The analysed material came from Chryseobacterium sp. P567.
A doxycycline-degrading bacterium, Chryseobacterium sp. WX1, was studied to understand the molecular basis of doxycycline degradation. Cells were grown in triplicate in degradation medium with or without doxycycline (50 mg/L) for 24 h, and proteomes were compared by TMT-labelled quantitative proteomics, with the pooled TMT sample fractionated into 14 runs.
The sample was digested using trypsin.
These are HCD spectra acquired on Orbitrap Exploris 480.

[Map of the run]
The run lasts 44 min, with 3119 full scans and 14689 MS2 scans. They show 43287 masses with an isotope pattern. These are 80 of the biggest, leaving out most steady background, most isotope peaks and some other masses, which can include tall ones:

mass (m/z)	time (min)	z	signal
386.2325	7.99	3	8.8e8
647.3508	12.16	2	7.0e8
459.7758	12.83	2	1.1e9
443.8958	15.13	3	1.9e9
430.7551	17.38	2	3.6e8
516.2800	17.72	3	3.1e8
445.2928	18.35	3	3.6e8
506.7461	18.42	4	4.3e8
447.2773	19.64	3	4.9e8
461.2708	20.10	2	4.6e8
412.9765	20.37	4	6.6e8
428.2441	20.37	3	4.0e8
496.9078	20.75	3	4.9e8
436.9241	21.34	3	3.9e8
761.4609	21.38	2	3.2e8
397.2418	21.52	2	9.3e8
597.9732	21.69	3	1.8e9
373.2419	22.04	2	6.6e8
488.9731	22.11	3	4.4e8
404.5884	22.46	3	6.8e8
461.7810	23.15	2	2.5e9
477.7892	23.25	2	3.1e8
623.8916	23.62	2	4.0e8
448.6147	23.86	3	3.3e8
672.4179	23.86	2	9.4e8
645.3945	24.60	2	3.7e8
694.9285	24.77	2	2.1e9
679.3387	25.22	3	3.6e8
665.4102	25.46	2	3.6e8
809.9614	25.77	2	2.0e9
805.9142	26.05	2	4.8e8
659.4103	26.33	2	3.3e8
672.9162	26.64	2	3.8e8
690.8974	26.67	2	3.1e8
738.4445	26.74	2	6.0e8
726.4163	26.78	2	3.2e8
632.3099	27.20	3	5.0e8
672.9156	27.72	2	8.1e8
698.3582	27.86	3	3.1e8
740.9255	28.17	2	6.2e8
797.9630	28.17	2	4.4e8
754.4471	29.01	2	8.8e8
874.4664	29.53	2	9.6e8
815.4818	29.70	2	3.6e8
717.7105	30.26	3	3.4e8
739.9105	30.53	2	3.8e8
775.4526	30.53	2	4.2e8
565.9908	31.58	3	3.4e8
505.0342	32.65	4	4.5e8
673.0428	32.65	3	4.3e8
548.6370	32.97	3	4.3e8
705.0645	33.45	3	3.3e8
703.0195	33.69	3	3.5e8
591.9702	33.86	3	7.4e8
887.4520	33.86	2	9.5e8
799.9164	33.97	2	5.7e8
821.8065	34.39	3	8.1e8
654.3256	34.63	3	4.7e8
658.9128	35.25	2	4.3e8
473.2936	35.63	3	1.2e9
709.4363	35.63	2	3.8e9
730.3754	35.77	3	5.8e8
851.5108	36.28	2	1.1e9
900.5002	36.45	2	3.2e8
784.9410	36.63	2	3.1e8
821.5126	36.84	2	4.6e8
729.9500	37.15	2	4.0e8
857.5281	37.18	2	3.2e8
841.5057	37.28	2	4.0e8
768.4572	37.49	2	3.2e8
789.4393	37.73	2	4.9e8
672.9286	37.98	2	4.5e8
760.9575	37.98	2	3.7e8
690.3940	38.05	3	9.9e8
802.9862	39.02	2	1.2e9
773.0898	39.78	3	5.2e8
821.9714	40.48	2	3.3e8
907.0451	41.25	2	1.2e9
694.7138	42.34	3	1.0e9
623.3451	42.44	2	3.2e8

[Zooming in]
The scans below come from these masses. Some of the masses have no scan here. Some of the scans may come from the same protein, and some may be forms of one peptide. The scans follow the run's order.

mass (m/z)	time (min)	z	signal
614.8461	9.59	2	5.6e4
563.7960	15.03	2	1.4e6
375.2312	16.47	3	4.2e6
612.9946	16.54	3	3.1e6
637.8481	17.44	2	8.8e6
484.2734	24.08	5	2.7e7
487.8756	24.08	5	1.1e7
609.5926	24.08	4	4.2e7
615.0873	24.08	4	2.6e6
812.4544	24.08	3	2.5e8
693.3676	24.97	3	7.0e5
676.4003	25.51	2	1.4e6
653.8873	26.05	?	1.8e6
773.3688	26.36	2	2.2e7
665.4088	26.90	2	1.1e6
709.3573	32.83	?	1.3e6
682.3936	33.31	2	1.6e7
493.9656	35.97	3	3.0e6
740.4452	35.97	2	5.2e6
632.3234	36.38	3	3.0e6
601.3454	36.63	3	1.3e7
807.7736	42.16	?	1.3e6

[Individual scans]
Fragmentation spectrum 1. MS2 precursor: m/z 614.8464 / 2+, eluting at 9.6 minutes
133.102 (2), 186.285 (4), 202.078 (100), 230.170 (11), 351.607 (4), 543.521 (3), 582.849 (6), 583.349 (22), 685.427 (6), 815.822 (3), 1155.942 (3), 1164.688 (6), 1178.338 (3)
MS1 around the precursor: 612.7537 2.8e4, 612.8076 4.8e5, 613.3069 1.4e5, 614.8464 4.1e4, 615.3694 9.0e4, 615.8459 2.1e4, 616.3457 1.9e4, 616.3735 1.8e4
Matched peaks: none
First choice: unidentified

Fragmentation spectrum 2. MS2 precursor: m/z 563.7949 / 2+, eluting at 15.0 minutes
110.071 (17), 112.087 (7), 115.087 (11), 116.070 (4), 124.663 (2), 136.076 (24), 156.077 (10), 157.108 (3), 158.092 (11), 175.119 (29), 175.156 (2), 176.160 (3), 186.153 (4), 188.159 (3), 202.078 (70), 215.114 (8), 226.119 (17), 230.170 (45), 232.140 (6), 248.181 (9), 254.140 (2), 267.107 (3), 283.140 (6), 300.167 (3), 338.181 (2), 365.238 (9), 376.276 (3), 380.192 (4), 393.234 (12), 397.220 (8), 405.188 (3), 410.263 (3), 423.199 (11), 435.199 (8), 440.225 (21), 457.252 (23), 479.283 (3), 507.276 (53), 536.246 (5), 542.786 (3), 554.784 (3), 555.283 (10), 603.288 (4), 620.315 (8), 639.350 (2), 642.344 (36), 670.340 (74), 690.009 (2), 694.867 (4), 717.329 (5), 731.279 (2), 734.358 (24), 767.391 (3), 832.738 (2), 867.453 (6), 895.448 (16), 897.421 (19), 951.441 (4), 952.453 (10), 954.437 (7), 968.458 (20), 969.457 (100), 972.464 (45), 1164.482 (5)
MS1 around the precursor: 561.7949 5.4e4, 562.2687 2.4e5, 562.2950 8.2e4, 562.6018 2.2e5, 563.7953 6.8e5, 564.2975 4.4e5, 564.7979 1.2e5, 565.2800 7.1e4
Matched peaks: 670.340 [b3]; 507.276 [b2]; 230.170 [tag ion]; 642.344 [a3]; 175.119 [y1]; 734.358 [y6]; 136.076 [imm Y]; 457.252 [y4]; 440.225 [y4-NH3]; 226.119 [int. PQ]; 895.448 [b5]; 393.234 [b1]; 158.092 [y1-NH3]; 555.283 [p-NH3^2+]; 365.238 [a1]; 620.315 [y5]; 215.114 [y2-NH3]; 112.087 [imm R-NH3]; 283.140 [int. PQG]; 867.453 [a5]; 232.140 [y2]; 717.329 [y6-NH3]; 603.288 [y5-NH3]; 479.283 [a2]; 157.108 [y1-H2O]; 767.391 [b4]
First choice: (+229.16)-YNYPQGR 99%

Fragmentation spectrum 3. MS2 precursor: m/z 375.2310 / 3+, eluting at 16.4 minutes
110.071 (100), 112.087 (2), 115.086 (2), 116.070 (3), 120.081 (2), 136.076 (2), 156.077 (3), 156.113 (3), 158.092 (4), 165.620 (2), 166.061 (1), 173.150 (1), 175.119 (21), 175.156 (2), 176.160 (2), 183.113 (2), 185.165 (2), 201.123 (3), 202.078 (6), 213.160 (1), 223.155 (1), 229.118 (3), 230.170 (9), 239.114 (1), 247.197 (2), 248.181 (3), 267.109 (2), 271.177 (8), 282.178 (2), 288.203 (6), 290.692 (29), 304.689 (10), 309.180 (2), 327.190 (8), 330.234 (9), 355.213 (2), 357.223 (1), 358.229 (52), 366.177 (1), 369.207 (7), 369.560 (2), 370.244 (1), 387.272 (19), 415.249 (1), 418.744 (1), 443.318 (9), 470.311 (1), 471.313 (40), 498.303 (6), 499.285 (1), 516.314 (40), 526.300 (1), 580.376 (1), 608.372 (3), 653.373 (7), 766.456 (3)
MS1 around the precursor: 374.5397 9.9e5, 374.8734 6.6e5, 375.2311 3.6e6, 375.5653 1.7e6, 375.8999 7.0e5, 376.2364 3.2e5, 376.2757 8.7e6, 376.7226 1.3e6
Matched peaks: 110.071 [imm H]; 358.229 [b1]; 516.314 [y4]; 471.313 [b2]; 175.119 [y1]; 387.272 [y3]; 304.689 [b3^2+]; 443.318 [a2]; 230.170 [tag ion]; 330.234 [a1]; 271.177 [y2-NH3]; 327.190 [y5^2+]; 369.207 [b4^2+]; 653.373 [y5]; 288.203 [y2]; 498.303 [y4-H2O]; 158.092 [y1-NH3]; 608.372 [b3]; 229.118 [int. EV]; 201.123 [int. EV-CO]; 766.456 [y6]; 185.165 [int. VI-CO]; 267.109 [int. HE]; 112.087 [imm R-NH3]; 499.285 [y4-NH3]; 213.160 [int. VI]; 418.744 [b5^2+]; 370.244 [y3-NH3]; 366.177 [int. HEV]; 239.114 [int. HE-CO]; 580.376 [a3]
First choice: (+229.16)-QLHEVIR 99%

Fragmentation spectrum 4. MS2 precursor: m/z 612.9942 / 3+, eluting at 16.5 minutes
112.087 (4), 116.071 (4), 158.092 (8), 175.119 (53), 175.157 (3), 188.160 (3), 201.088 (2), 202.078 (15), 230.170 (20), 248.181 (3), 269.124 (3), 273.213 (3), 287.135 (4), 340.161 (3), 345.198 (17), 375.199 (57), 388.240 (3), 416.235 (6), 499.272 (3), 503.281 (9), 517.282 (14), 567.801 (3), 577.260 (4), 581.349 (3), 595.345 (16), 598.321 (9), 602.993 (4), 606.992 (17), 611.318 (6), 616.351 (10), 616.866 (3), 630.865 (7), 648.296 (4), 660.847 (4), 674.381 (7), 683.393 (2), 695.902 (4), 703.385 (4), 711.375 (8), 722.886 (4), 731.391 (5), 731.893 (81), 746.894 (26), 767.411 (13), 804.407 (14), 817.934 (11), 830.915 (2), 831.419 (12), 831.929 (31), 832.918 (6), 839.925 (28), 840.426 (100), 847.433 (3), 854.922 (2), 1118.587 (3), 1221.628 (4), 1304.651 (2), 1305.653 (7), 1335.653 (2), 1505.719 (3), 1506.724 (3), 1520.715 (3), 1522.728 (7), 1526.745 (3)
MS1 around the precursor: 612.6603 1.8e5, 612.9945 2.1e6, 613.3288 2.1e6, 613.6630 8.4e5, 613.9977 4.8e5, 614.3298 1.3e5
Matched peaks: 731.893 [b10^2+]; 375.199 [y3]; 175.119 [y1]; 831.929 [b12^2+]; 746.894 [y12^2+]; 230.170 [tag ion]; 345.198 [b1]; 606.992 [p-H2O^3+]; 595.345 [b7^2+]; 517.282 [b3]; 767.411 [b11^2+]; 616.351 [b4]; 503.281 [y7^2+]; 711.375 [y11^2+]; 158.092 [y1-NH3]; 630.865 [b8^2+]; 674.381 [b9^2+]; 416.235 [b2]; 611.318 [y9^2+]; 703.385 [b5]; 648.296 [y6]; 1221.628 [y9]; 577.260 [y5]; 660.847 [y10^2+]; 112.087 [imm R-NH3]; 722.886 [b10-H2O^2+]; 287.135 [y2-NH3]; 388.240 [a2]; 567.801 [y8^2+]; 499.272 [b3-H2O]; 201.088 [int. AE]
First choice: (+229.16)-DATVSEK(+229.16)ASDAER 99%

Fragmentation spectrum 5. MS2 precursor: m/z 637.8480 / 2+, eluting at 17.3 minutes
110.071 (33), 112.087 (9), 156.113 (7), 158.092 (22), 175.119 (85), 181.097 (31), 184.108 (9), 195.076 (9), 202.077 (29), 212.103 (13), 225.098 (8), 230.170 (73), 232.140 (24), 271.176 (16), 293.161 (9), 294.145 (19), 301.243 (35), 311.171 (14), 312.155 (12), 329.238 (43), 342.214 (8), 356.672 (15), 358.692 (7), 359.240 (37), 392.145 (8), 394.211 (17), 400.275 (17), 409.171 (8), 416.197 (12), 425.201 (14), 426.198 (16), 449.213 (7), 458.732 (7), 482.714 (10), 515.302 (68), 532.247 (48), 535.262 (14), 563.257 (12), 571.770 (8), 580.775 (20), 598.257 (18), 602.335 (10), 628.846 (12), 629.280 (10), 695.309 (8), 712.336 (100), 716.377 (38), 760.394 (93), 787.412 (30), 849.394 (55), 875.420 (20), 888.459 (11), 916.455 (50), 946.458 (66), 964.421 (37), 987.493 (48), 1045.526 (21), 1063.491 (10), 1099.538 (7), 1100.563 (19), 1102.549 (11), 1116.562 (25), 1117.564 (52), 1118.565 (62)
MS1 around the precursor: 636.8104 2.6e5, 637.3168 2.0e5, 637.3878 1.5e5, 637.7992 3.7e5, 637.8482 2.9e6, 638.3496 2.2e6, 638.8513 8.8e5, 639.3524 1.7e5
Matched peaks: 760.394 [y7]; 175.119 [y1]; 230.170 [tag ion]; 515.302 [b3]; 946.458 [y9]; 916.455 [b7]; 987.493 [b8]; 329.238 [b1]; 716.377 [b5]; 359.240 [y3]; 301.243 [a1]; 787.412 [b6]; 158.092 [y1-NH3]; 875.420 [y8]; 400.275 [b2]; 271.176 [y2-NH3]; 628.846 [p-H2O^2+]; 888.459 [a7]; 602.335 [b4]; 112.087 [imm R-NH3]; 342.214 [y3-NH3]
First choice: (+229.16)-VAN(+0.98)SNAEALR 99%

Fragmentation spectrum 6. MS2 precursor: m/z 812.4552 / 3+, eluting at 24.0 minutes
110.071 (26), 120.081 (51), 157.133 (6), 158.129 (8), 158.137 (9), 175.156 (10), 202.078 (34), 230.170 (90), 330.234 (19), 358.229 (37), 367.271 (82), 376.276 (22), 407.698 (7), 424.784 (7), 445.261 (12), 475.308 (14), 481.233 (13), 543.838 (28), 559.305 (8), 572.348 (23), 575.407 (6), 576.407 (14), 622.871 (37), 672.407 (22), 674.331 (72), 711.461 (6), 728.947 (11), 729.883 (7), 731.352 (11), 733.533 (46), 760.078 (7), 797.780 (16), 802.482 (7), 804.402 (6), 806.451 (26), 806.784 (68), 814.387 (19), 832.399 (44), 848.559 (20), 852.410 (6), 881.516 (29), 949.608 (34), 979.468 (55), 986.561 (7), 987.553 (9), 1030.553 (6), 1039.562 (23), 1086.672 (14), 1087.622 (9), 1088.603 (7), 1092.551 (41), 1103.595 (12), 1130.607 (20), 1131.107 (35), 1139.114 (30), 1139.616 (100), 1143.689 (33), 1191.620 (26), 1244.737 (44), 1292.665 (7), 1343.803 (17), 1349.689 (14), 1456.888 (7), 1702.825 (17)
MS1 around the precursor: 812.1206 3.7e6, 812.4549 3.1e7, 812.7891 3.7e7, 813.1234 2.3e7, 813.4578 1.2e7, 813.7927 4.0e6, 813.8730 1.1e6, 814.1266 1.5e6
Matched peaks: 230.170 [tag ion]; 367.271 [y2^2+]; 674.331 [b4]; 806.784 [p-NH3^3+]; 979.468 [b7]; 120.081 [imm F]; 733.533 [y2]; 832.399 [b6]; 1244.737 [y7]; 1092.551 [b8]; 358.229 [b1]; 622.871 [y7^2+]; 949.608 [y4]; 1143.689 [y6]; 881.516 [y12^2+]; 543.838 [y5^2+]; 110.071 [imm H]; 1191.620 [b9]; 806.451 [p-H2O^3+]; 572.348 [y6^2+]; 1039.562 [y15^2+]; 672.407 [y8^2+]; 376.276 [y1]; 848.559 [y3]; 330.234 [a1]; 814.387 [b6-H2O]; 1702.825 [b14]; 1343.803 [y8]; 1349.689 [b11]; 475.308 [y4^2+]; 1086.672 [y5]; 445.261 [b2]; 731.352 [b5]; 728.947 [y9^2+]; 559.305 [b3]; 802.482 [y10^2+]; 424.784 [y3^2+]; 1456.888 [y9]; 1292.665 [b10]; 804.402 [a6]; 1030.553 [b15^2+]
First choice: (+229.16)-QSNDGTFLVTGHTDK(+229.16)K(+229.16) 99%

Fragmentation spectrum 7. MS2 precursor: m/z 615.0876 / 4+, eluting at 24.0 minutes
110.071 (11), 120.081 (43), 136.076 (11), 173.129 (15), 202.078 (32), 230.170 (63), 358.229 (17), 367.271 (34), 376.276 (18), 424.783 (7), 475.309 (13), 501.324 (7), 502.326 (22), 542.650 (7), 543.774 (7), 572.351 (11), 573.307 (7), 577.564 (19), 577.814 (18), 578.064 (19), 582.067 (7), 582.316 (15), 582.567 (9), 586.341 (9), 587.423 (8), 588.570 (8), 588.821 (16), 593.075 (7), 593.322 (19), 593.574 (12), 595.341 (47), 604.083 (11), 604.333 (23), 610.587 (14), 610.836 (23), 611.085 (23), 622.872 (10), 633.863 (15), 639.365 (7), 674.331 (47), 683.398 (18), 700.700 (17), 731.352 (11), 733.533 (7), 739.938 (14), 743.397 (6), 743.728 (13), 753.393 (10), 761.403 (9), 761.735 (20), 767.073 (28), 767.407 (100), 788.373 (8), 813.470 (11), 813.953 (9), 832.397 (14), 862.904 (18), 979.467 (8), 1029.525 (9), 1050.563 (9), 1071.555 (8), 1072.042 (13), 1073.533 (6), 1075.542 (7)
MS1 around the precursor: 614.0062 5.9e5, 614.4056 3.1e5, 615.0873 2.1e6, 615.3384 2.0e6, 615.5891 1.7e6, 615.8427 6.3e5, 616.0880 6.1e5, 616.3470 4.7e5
Matched peaks: none
First choice: unassigned

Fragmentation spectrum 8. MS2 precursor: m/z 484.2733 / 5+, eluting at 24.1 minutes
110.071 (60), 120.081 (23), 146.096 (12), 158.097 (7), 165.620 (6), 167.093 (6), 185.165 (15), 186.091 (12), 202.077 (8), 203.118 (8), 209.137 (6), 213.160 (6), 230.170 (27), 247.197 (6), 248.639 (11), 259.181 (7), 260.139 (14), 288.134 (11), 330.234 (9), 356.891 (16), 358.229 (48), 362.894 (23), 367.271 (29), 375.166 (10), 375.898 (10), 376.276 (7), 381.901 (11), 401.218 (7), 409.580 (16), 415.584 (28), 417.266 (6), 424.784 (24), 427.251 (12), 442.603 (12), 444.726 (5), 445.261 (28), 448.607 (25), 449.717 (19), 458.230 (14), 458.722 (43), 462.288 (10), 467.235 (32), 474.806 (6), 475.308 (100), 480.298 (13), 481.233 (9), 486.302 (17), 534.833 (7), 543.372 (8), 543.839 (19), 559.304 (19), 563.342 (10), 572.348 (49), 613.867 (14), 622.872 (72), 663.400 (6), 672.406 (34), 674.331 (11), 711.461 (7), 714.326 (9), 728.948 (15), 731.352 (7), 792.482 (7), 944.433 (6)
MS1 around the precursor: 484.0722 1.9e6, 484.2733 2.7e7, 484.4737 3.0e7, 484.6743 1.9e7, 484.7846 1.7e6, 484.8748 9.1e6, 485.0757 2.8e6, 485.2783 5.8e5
Against scan 6, the neutral mass is about 18.01 Da lighter. The peaks in common include scan 6's y2^2+, y3^2+, y4^2+, y5^2+, y6^2+, y7^2+, y8^2+ and y9^2+.
Matched peaks: 475.308 [y4^2+]; 622.872 [y7^2+]; 110.071 [imm H]; 572.348 [y6^2+]; 358.229 [b1]; 672.406 [y8^2+]; 367.271 [y2^2+]; 445.261 [b2]; 415.584 [y7^3+]; 230.170 [tag ion]; 448.607 [y8^3+]; 424.784 [y3^2+]; 362.894 [y5^3+]; 120.081 [imm F]; 543.839 [y5^2+]; 559.304 [b3]; 486.302 [y9^3+]; 185.165 [int. LV-CO]; 728.948 [y9^2+]; 613.867 [y7-H2O^2+]; 427.251 [b2-H2O]; 674.331 [b4]; 288.134 [int. GT(-18.01)F]; 381.901 [y6^3+]; 563.342 [y6-H2O^2+]; 330.234 [a1]; 714.326 [b5-NH3]; 534.833 [y5-H2O^2+]; 376.276 [y1]; 401.218 [int. GT(-18.01)FL]; 731.352 [b5]; 417.266 [a2]; 213.160 [int. LV]; 944.433 [b7-NH3]; 663.400 [y8-H2O^2+]
First choice: (+229.16)-QSNDGT(-18.01)FLVTGHTDK(+229.16)K(+229.16) 85%

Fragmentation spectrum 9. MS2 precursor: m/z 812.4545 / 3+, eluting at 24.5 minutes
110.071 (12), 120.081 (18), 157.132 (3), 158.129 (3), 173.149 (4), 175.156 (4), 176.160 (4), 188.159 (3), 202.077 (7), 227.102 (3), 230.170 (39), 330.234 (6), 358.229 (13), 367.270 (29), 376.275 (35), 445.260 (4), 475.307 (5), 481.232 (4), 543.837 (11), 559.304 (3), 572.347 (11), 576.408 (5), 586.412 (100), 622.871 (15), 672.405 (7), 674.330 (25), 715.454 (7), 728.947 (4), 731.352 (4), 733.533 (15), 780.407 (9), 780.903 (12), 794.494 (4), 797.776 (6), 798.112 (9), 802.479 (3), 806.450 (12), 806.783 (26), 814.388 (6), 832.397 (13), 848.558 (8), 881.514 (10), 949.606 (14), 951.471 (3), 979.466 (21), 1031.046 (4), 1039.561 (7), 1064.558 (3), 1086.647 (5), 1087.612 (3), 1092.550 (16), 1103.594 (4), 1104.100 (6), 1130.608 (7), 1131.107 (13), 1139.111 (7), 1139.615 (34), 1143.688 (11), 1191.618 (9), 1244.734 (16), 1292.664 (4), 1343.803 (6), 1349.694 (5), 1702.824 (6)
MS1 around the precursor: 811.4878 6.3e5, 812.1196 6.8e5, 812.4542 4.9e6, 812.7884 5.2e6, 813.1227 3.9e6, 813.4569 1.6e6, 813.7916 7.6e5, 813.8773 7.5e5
The same precursor as scan 6. The peaks in common include that scan's y7, y7^2+, y8, y8^2+, y9^2+, y10^2+, y12^2+ and y15^2+.
Matched peaks: 230.170 [tag ion]; 376.275 [y1]; 367.270 [y2^2+]; 806.783 [p-NH3^3+]; 674.330 [b4]; 979.466 [b7]; 120.081 [imm F]; 1092.550 [b8]; 1244.734 [y7]; 733.533 [y2]; 622.871 [y7^2+]; 949.606 [y4]; 832.397 [b6]; 358.229 [b1]; 806.450 [p-H2O^3+]; 110.071 [imm H]; 1143.688 [y6]; 543.837 [y5^2+]; 572.347 [y6^2+]; 881.514 [y12^2+]; 1191.618 [b9]; 848.558 [y3]; 1039.561 [y15^2+]; 672.405 [y8^2+]; 1343.803 [y8]; 814.388 [b6-H2O]; 330.234 [a1]; 1702.824 [b14]; 475.307 [y4^2+]; 1349.694 [b11]; 1031.046 [y15-NH3^2+]; 728.947 [y9^2+]; 445.260 [b2]; 1292.664 [b10]; 731.352 [b5]; 559.304 [b3]; 951.471 [a7]; 802.479 [y10^2+]; 1064.558 [a8]
First choice: (+229.16)-QSNDGTFLVTGHTDK(+229.16)K(+229.16) 99%

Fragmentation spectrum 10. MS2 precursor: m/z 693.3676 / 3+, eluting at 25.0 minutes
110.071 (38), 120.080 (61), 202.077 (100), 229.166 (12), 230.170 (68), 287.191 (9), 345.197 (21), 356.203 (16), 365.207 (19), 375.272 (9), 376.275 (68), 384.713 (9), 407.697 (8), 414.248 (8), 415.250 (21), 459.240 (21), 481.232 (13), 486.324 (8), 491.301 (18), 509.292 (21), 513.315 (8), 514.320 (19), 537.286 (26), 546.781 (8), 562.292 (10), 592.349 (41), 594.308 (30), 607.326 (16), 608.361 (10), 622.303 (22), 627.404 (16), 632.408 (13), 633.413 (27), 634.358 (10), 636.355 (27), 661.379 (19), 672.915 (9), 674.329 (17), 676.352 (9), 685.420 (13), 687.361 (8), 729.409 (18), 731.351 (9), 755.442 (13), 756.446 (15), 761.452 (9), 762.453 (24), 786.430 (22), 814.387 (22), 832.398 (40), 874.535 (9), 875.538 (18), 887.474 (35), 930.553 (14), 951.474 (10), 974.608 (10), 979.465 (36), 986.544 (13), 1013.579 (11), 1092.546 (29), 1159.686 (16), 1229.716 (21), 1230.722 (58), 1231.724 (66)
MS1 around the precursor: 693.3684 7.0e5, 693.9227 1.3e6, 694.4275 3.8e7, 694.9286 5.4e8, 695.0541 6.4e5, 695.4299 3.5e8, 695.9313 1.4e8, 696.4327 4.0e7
Against scan 9, the neutral mass is about 357.26 Da lighter. The peaks in common include that scan's b4, b5, b6, b7, b8 and y1. Shifted by that mass, divided by the ion's charge: scan 9's y3 to 491.301 (y2 here), y4 to 592.349 (y3 here), y5^2+ to 365.207 (y4^2+ here), y6 to 786.430 (y5 here), y7 to 887.474 (y6 here).
Matched peaks: 230.170 [tag ion]; 376.275 [y1]; 120.080 [imm F]; 592.349 [y3]; 832.398 [b6]; 110.071 [imm H]; 979.465 [b7]; 887.474 [y6]; 1092.546 [b8]; 814.387 [b6-H2O]; 786.430 [y5]; 365.207 [y4^2+]; 491.301 [y2]; 729.409 [y4]; 674.329 [b4]; 356.203 [y4-H2O^2+]; 986.544 [y7]; 951.474 [a7]; 731.351 [b5]; 384.713 [y5-H2O^2+]; 687.361 [p-H2O^3+]
First choice: (+229.16)-QSNDGTFLVTGHTDK(+229.16) 99%

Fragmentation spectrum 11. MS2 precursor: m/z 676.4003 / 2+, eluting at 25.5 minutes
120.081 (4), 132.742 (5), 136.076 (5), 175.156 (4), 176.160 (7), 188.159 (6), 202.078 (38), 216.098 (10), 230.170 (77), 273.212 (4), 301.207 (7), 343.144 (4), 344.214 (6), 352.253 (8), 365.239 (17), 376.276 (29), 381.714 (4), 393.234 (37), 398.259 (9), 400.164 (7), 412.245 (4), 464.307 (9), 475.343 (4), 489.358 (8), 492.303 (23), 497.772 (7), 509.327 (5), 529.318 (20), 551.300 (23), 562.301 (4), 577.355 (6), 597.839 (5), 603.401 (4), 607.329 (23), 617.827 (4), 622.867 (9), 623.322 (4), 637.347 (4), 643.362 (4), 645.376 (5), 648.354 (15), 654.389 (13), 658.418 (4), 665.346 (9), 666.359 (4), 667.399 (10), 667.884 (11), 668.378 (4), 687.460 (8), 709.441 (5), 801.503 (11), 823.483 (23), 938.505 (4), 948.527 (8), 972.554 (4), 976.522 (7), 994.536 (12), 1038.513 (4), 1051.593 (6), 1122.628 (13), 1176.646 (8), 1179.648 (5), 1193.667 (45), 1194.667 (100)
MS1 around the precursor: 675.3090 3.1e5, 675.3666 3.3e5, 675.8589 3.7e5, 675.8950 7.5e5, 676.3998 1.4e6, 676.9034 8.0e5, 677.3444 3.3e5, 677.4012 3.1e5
Matched peaks: 230.170 [tag ion]; 376.276 [y1]; 551.300 [b3]; 667.884 [p-NH3^2+]; 801.503 [y5]; 667.399 [p-H2O^2+]; 665.346 [b4]; 687.460 [y4]; 948.527 [a7]; 489.358 [y2]; 976.522 [b7]; 301.207 [b1]; 1051.593 [y7]; 273.212 [a1]; 938.505 [y6]; 637.347 [a4]
First choice: (+229.16)-ALDNPTIK(+229.16) and a sodium ion in place of a proton (+21.982 Da), position not fixed by the fragments 90%

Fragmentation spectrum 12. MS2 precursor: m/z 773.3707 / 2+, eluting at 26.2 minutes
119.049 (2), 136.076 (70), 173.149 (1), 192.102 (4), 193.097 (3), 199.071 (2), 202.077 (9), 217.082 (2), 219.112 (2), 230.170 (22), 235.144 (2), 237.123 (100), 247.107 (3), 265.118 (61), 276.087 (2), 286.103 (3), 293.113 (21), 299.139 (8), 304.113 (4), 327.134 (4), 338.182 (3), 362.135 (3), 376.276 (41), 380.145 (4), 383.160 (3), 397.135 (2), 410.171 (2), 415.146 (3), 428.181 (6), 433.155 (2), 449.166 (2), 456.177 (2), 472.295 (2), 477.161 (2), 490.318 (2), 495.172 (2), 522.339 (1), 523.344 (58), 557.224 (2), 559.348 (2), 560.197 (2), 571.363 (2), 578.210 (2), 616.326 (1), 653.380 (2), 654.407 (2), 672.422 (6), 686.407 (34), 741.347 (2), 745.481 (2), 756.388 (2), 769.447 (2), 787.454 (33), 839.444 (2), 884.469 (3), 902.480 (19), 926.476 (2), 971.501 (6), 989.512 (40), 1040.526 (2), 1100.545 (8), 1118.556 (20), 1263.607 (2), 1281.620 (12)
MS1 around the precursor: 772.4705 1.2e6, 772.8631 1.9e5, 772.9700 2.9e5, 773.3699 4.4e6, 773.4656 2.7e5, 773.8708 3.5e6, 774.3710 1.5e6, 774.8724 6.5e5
Matched peaks: 237.123 [a2]; 136.076 [imm Y]; 265.118 [b2]; 523.344 [y2]; 376.276 [y1]; 989.512 [y6]; 686.407 [y3]; 787.454 [y4]; 230.170 [tag ion]; 293.113 [int. YE]; 1118.556 [y7]; 902.480 [y5]; 1281.620 [y8]; 1100.545 [y7-H2O]; 299.139 [int. YY-CO]; 428.181 [b3]; 971.501 [y6-H2O]; 380.145 [int. YES]; 327.134 [int. YY]; 304.113 [int. SDT]; 362.135 [int. YES-H2O]; 286.103 [int. SDT-H2O]; 247.107 [b2-H2O]; 884.469 [y5-H2O]; 495.172 [int. YESD]; 217.082 [int. ES]; 410.171 [b3-H2O]; 199.071 [int. ES-H2O]; 1263.607 [y8-H2O]; 769.447 [y4-H2O]; 557.224 [b4]; 433.155 [int. ESDT]; 456.177 [int. YYE]
First choice: TYYESDTYFK(+229.16) 99%

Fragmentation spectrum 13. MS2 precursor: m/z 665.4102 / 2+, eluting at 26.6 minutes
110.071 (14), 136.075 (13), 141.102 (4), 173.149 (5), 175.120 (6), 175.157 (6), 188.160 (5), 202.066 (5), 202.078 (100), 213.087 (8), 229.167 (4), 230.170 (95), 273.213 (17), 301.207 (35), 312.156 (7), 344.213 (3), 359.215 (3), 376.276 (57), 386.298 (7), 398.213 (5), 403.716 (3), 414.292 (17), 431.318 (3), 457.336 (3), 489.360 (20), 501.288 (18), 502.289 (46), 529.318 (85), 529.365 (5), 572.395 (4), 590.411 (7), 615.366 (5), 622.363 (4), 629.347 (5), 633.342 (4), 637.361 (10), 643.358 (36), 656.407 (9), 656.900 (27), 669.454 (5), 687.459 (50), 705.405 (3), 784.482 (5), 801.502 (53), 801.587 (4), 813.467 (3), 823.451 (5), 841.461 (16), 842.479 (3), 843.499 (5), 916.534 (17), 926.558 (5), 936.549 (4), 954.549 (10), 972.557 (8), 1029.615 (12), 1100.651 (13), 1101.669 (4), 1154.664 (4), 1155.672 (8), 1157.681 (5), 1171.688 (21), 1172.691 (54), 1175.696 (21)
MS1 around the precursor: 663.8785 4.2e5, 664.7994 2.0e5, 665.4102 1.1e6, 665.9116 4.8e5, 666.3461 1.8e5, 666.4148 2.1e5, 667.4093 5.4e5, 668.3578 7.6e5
Compared with scan 11, the neutral mass is about 21.98 Da lighter. Recurring here: scan 11's b1, y1, y2, y4 and y5. Shifted by that mass: that scan's b3 to 529.318, b4 to 643.358, b7 to 954.549, y6 to 916.534, y7 to 1029.615.
Matched peaks: 230.170 [tag ion]; 529.318 [b3]; 376.276 [y1]; 801.502 [y5]; 687.459 [y4]; 643.358 [b4]; 301.207 [b1]; 656.900 [p-NH3^2+]; 489.360 [y2]; 414.292 [b2]; 273.213 [a1]; 916.534 [y6]; 841.461 [b6]; 1029.615 [y7]; 954.549 [b7]; 656.407 [p-H2O^2+]; 590.411 [y3]; 386.298 [a2]; 615.366 [a4]; 784.482 [y5-NH3]; 669.454 [y4-H2O]; 823.451 [b6-H2O]; 572.395 [y3-H2O]; 813.467 [a6]
First choice: (+229.16)-ALDNPTIK(+229.16) 99%

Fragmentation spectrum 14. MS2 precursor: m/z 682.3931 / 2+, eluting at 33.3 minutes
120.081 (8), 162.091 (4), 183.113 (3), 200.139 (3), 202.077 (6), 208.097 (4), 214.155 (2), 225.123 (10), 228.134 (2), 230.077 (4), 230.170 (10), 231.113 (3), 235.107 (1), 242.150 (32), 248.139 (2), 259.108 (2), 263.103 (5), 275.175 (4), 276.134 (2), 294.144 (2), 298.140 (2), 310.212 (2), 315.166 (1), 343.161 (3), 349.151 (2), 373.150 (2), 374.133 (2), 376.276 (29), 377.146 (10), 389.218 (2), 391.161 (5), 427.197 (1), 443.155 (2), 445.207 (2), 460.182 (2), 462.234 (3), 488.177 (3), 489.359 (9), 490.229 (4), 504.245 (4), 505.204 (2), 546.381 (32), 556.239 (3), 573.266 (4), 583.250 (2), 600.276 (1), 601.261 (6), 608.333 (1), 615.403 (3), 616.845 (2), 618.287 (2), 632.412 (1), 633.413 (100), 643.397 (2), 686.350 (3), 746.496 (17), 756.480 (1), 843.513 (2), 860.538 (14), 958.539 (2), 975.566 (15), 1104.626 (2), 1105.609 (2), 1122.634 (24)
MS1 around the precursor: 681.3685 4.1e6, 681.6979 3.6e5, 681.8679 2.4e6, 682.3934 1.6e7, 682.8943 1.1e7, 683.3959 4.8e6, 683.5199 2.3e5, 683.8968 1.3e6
Matched peaks: 633.413 [y4]; 546.381 [y3]; 242.150 [b2]; 376.276 [y1]; 1122.634 [y8]; 746.496 [y5]; 975.566 [y7]; 860.538 [y6]; 377.146 [int. FDN]; 230.170 [tag ion]; 225.123 [b2-NH3]; 489.359 [y2]; 120.081 [imm F]; 601.261 [b5-NH3]; 391.161 [int. QFD]; 263.103 [int. FD]; 230.077 [int. DN]; 504.245 [b4]; 490.229 [int. FDNI]; 200.139 [int. NI-CO]; 343.161 [int. DNI]; 615.403 [y4-H2O]; 618.287 [b5]; 389.218 [b3]; 214.155 [a2]; 1105.609 [y8-NH3]; 228.134 [int. NI]; 616.845 [y9-H2O^2+]; 958.539 [y7-NH3]; 843.513 [y6-NH3]; 505.204 [int. QFDN]; 276.134 [int. QF]; 248.139 [int. QF-CO]; 1104.626 [y8-H2O]; 600.276 [b5-H2O]; 235.107 [int. FD-CO]; 315.166 [int. NIS]
First choice: LQFDNISGLK(+229.16) 99%

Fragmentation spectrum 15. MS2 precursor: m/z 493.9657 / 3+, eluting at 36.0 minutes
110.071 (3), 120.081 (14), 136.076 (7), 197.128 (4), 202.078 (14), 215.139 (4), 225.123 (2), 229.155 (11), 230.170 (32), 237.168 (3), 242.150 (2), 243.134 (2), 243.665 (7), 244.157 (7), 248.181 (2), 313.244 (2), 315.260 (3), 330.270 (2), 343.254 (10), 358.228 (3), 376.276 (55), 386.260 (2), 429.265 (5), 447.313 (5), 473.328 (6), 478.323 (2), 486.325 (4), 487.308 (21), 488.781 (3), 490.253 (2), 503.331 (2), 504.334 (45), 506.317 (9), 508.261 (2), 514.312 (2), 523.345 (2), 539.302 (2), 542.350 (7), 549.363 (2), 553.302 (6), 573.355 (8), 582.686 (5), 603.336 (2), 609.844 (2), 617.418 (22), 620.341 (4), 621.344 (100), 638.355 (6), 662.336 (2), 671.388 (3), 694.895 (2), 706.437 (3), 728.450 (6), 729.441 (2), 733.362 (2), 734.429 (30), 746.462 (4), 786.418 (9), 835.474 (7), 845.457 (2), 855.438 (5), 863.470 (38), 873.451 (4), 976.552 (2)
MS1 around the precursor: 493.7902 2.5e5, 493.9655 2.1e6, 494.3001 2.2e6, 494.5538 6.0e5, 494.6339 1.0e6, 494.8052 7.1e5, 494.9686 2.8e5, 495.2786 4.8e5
Matched peaks: 621.344 [b3]; 376.276 [y1]; 504.334 [y2]; 863.470 [b5]; 230.170 [tag ion]; 734.429 [b4]; 617.418 [y3]; 487.308 [y2-NH3]; 343.254 [b1]; 506.317 [b2]; 244.157 [y2-NH3^2+]; 835.474 [a5]; 136.076 [imm Y]; 728.450 [y4-H2O]; 215.139 [int. IE-CO]; 486.325 [y2-H2O]; 746.462 [y4]; 706.437 [a4]; 315.260 [a1]; 845.457 [b5-H2O]; 225.123 [int. IE-H2O]; 603.336 [b3-H2O]; 243.134 [int. IE]; 976.552 [b6]; 242.150 [int. LQ]; 478.323 [a2]; 729.441 [y4-NH3]
First choice: (+229.16)-LYDIELQK(+229.16) 99%

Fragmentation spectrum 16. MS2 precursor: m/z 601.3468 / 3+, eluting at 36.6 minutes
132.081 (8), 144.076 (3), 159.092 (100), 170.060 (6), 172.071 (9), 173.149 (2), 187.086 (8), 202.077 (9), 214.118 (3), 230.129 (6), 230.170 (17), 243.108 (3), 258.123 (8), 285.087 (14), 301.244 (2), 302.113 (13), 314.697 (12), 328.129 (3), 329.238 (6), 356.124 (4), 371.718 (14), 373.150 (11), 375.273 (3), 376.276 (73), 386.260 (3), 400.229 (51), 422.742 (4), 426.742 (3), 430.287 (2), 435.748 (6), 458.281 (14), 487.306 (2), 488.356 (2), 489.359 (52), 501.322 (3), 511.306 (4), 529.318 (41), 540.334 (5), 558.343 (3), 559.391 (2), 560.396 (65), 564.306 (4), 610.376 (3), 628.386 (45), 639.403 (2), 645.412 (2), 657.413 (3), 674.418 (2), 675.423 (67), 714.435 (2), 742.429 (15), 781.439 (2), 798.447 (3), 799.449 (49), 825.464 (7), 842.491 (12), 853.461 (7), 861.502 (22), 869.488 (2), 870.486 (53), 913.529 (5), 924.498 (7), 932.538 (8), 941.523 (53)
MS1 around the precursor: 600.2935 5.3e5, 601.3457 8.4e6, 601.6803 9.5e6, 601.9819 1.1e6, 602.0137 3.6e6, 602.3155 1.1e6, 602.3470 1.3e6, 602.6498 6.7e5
Matched peaks: 159.092 [imm W]; 376.276 [y1]; 675.423 [y4]; 560.396 [y3]; 941.523 [b8]; 870.486 [b7]; 489.359 [y2]; 799.449 [b6]; 628.386 [b4]; 529.318 [b3]; 861.502 [y5]; 230.170 [tag ion]; 742.429 [b5]; 458.281 [b2]; 302.113 [int. WD]; 842.491 [a7]; 373.150 [int. AWD]; 172.071 [int. NG]; 258.123 [int. AW]; 932.538 [y6]; 924.498 [b8-NH3]; 853.461 [b7-NH3]; 230.129 [int. AW-CO]; 329.238 [b1]; 913.529 [a8]; 422.742 [y5-NH3^2+]; 511.306 [b3-H2O]; 657.413 [y4-H2O]; 501.322 [a3]; 243.108 [int. NGA]; 214.118 [int. VN]; 144.076 [int. NG-CO]; 610.376 [b4-H2O]; 301.244 [a1]; 714.435 [a5]; 781.439 [b6-H2O]; 430.287 [a2]
First choice: (+229.16)-VEAVNGAAWDALK(+229.16) 99%

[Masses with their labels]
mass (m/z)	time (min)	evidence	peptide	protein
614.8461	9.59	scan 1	no label	-
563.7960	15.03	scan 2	(+229.16)-YNYPQGR	prfA
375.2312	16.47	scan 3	(+229.16)-QLHEVIR	starch synthase (A0A411DPX3)
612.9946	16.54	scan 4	(+229.16)-DATVSEK(+229.16)ASDAER	OmpA family protein (A0A411DNB2)
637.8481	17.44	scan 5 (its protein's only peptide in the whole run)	(+229.16)-VAN(+0.98)SNAEALR	pyrB (rests on one peptide)
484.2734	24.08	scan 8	(+229.16)-QSNDGT(-18.01)FLVTGHTDK(+229.16)K(+229.16)	OmpA family protein (A0A411DNB2)
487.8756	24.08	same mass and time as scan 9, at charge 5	(+229.16)-QSNDGTFLVTGHTDK(+229.16)K(+229.16)	OmpA family protein (A0A411DNB2)
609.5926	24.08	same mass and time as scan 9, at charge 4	(+229.16)-QSNDGTFLVTGHTDK(+229.16)K(+229.16)	OmpA family protein (A0A411DNB2)
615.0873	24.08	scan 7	no label	-
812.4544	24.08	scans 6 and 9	(+229.16)-QSNDGTFLVTGHTDK(+229.16)K(+229.16)	OmpA family protein (A0A411DNB2)
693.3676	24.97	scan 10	(+229.16)-QSNDGTFLVTGHTDK(+229.16)	OmpA family protein (A0A411DNB2)
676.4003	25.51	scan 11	(+229.16)-ALDNPTIK(+229.16) with a sodium ion in place of a proton (+21.982 Da); the site is not settled	starch synthase (A0A411DPX3)
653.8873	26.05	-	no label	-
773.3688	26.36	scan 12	TYYESDTYFK(+229.16)	starch synthase (A0A411DPX3)
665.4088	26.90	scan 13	(+229.16)-ALDNPTIK(+229.16)	starch synthase (A0A411DPX3)
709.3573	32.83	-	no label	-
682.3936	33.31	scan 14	LQFDNISGLK(+229.16)	starch synthase (A0A411DPX3)
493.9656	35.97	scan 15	(+229.16)-LYDIELQK(+229.16)	prfA
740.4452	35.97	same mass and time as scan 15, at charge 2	(+229.16)-LYDIELQK(+229.16)	prfA
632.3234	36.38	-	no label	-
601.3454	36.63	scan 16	(+229.16)-VEAVNGAAWDALK(+229.16)	OmpA family protein (A0A411DNB2)
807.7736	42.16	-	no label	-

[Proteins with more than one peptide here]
- Scans 2 and 15: 2 peptides of Peptide chain release factor 1 (prfA, A0A411DP41, Chryseobacterium indologenes). These scans cover residues 279-286 and 311-317 of its 361 residues.
- Scans 3, 11, 12, 13 and 14: 4 peptides of starch synthase (EU348_14985, A0A411DPX3, Chryseobacterium indologenes). These scans cover residues 56-62, 158-167 and 191-208 of its 256 residues.
- Scans 4, 6, 8, 9, 10 and 16: 4 peptides of OmpA family protein (EU348_11990, A0A411DNB2, Chryseobacterium indologenes). These scans cover residues 385-400, 440-452 and 460-472 of its 503 residues.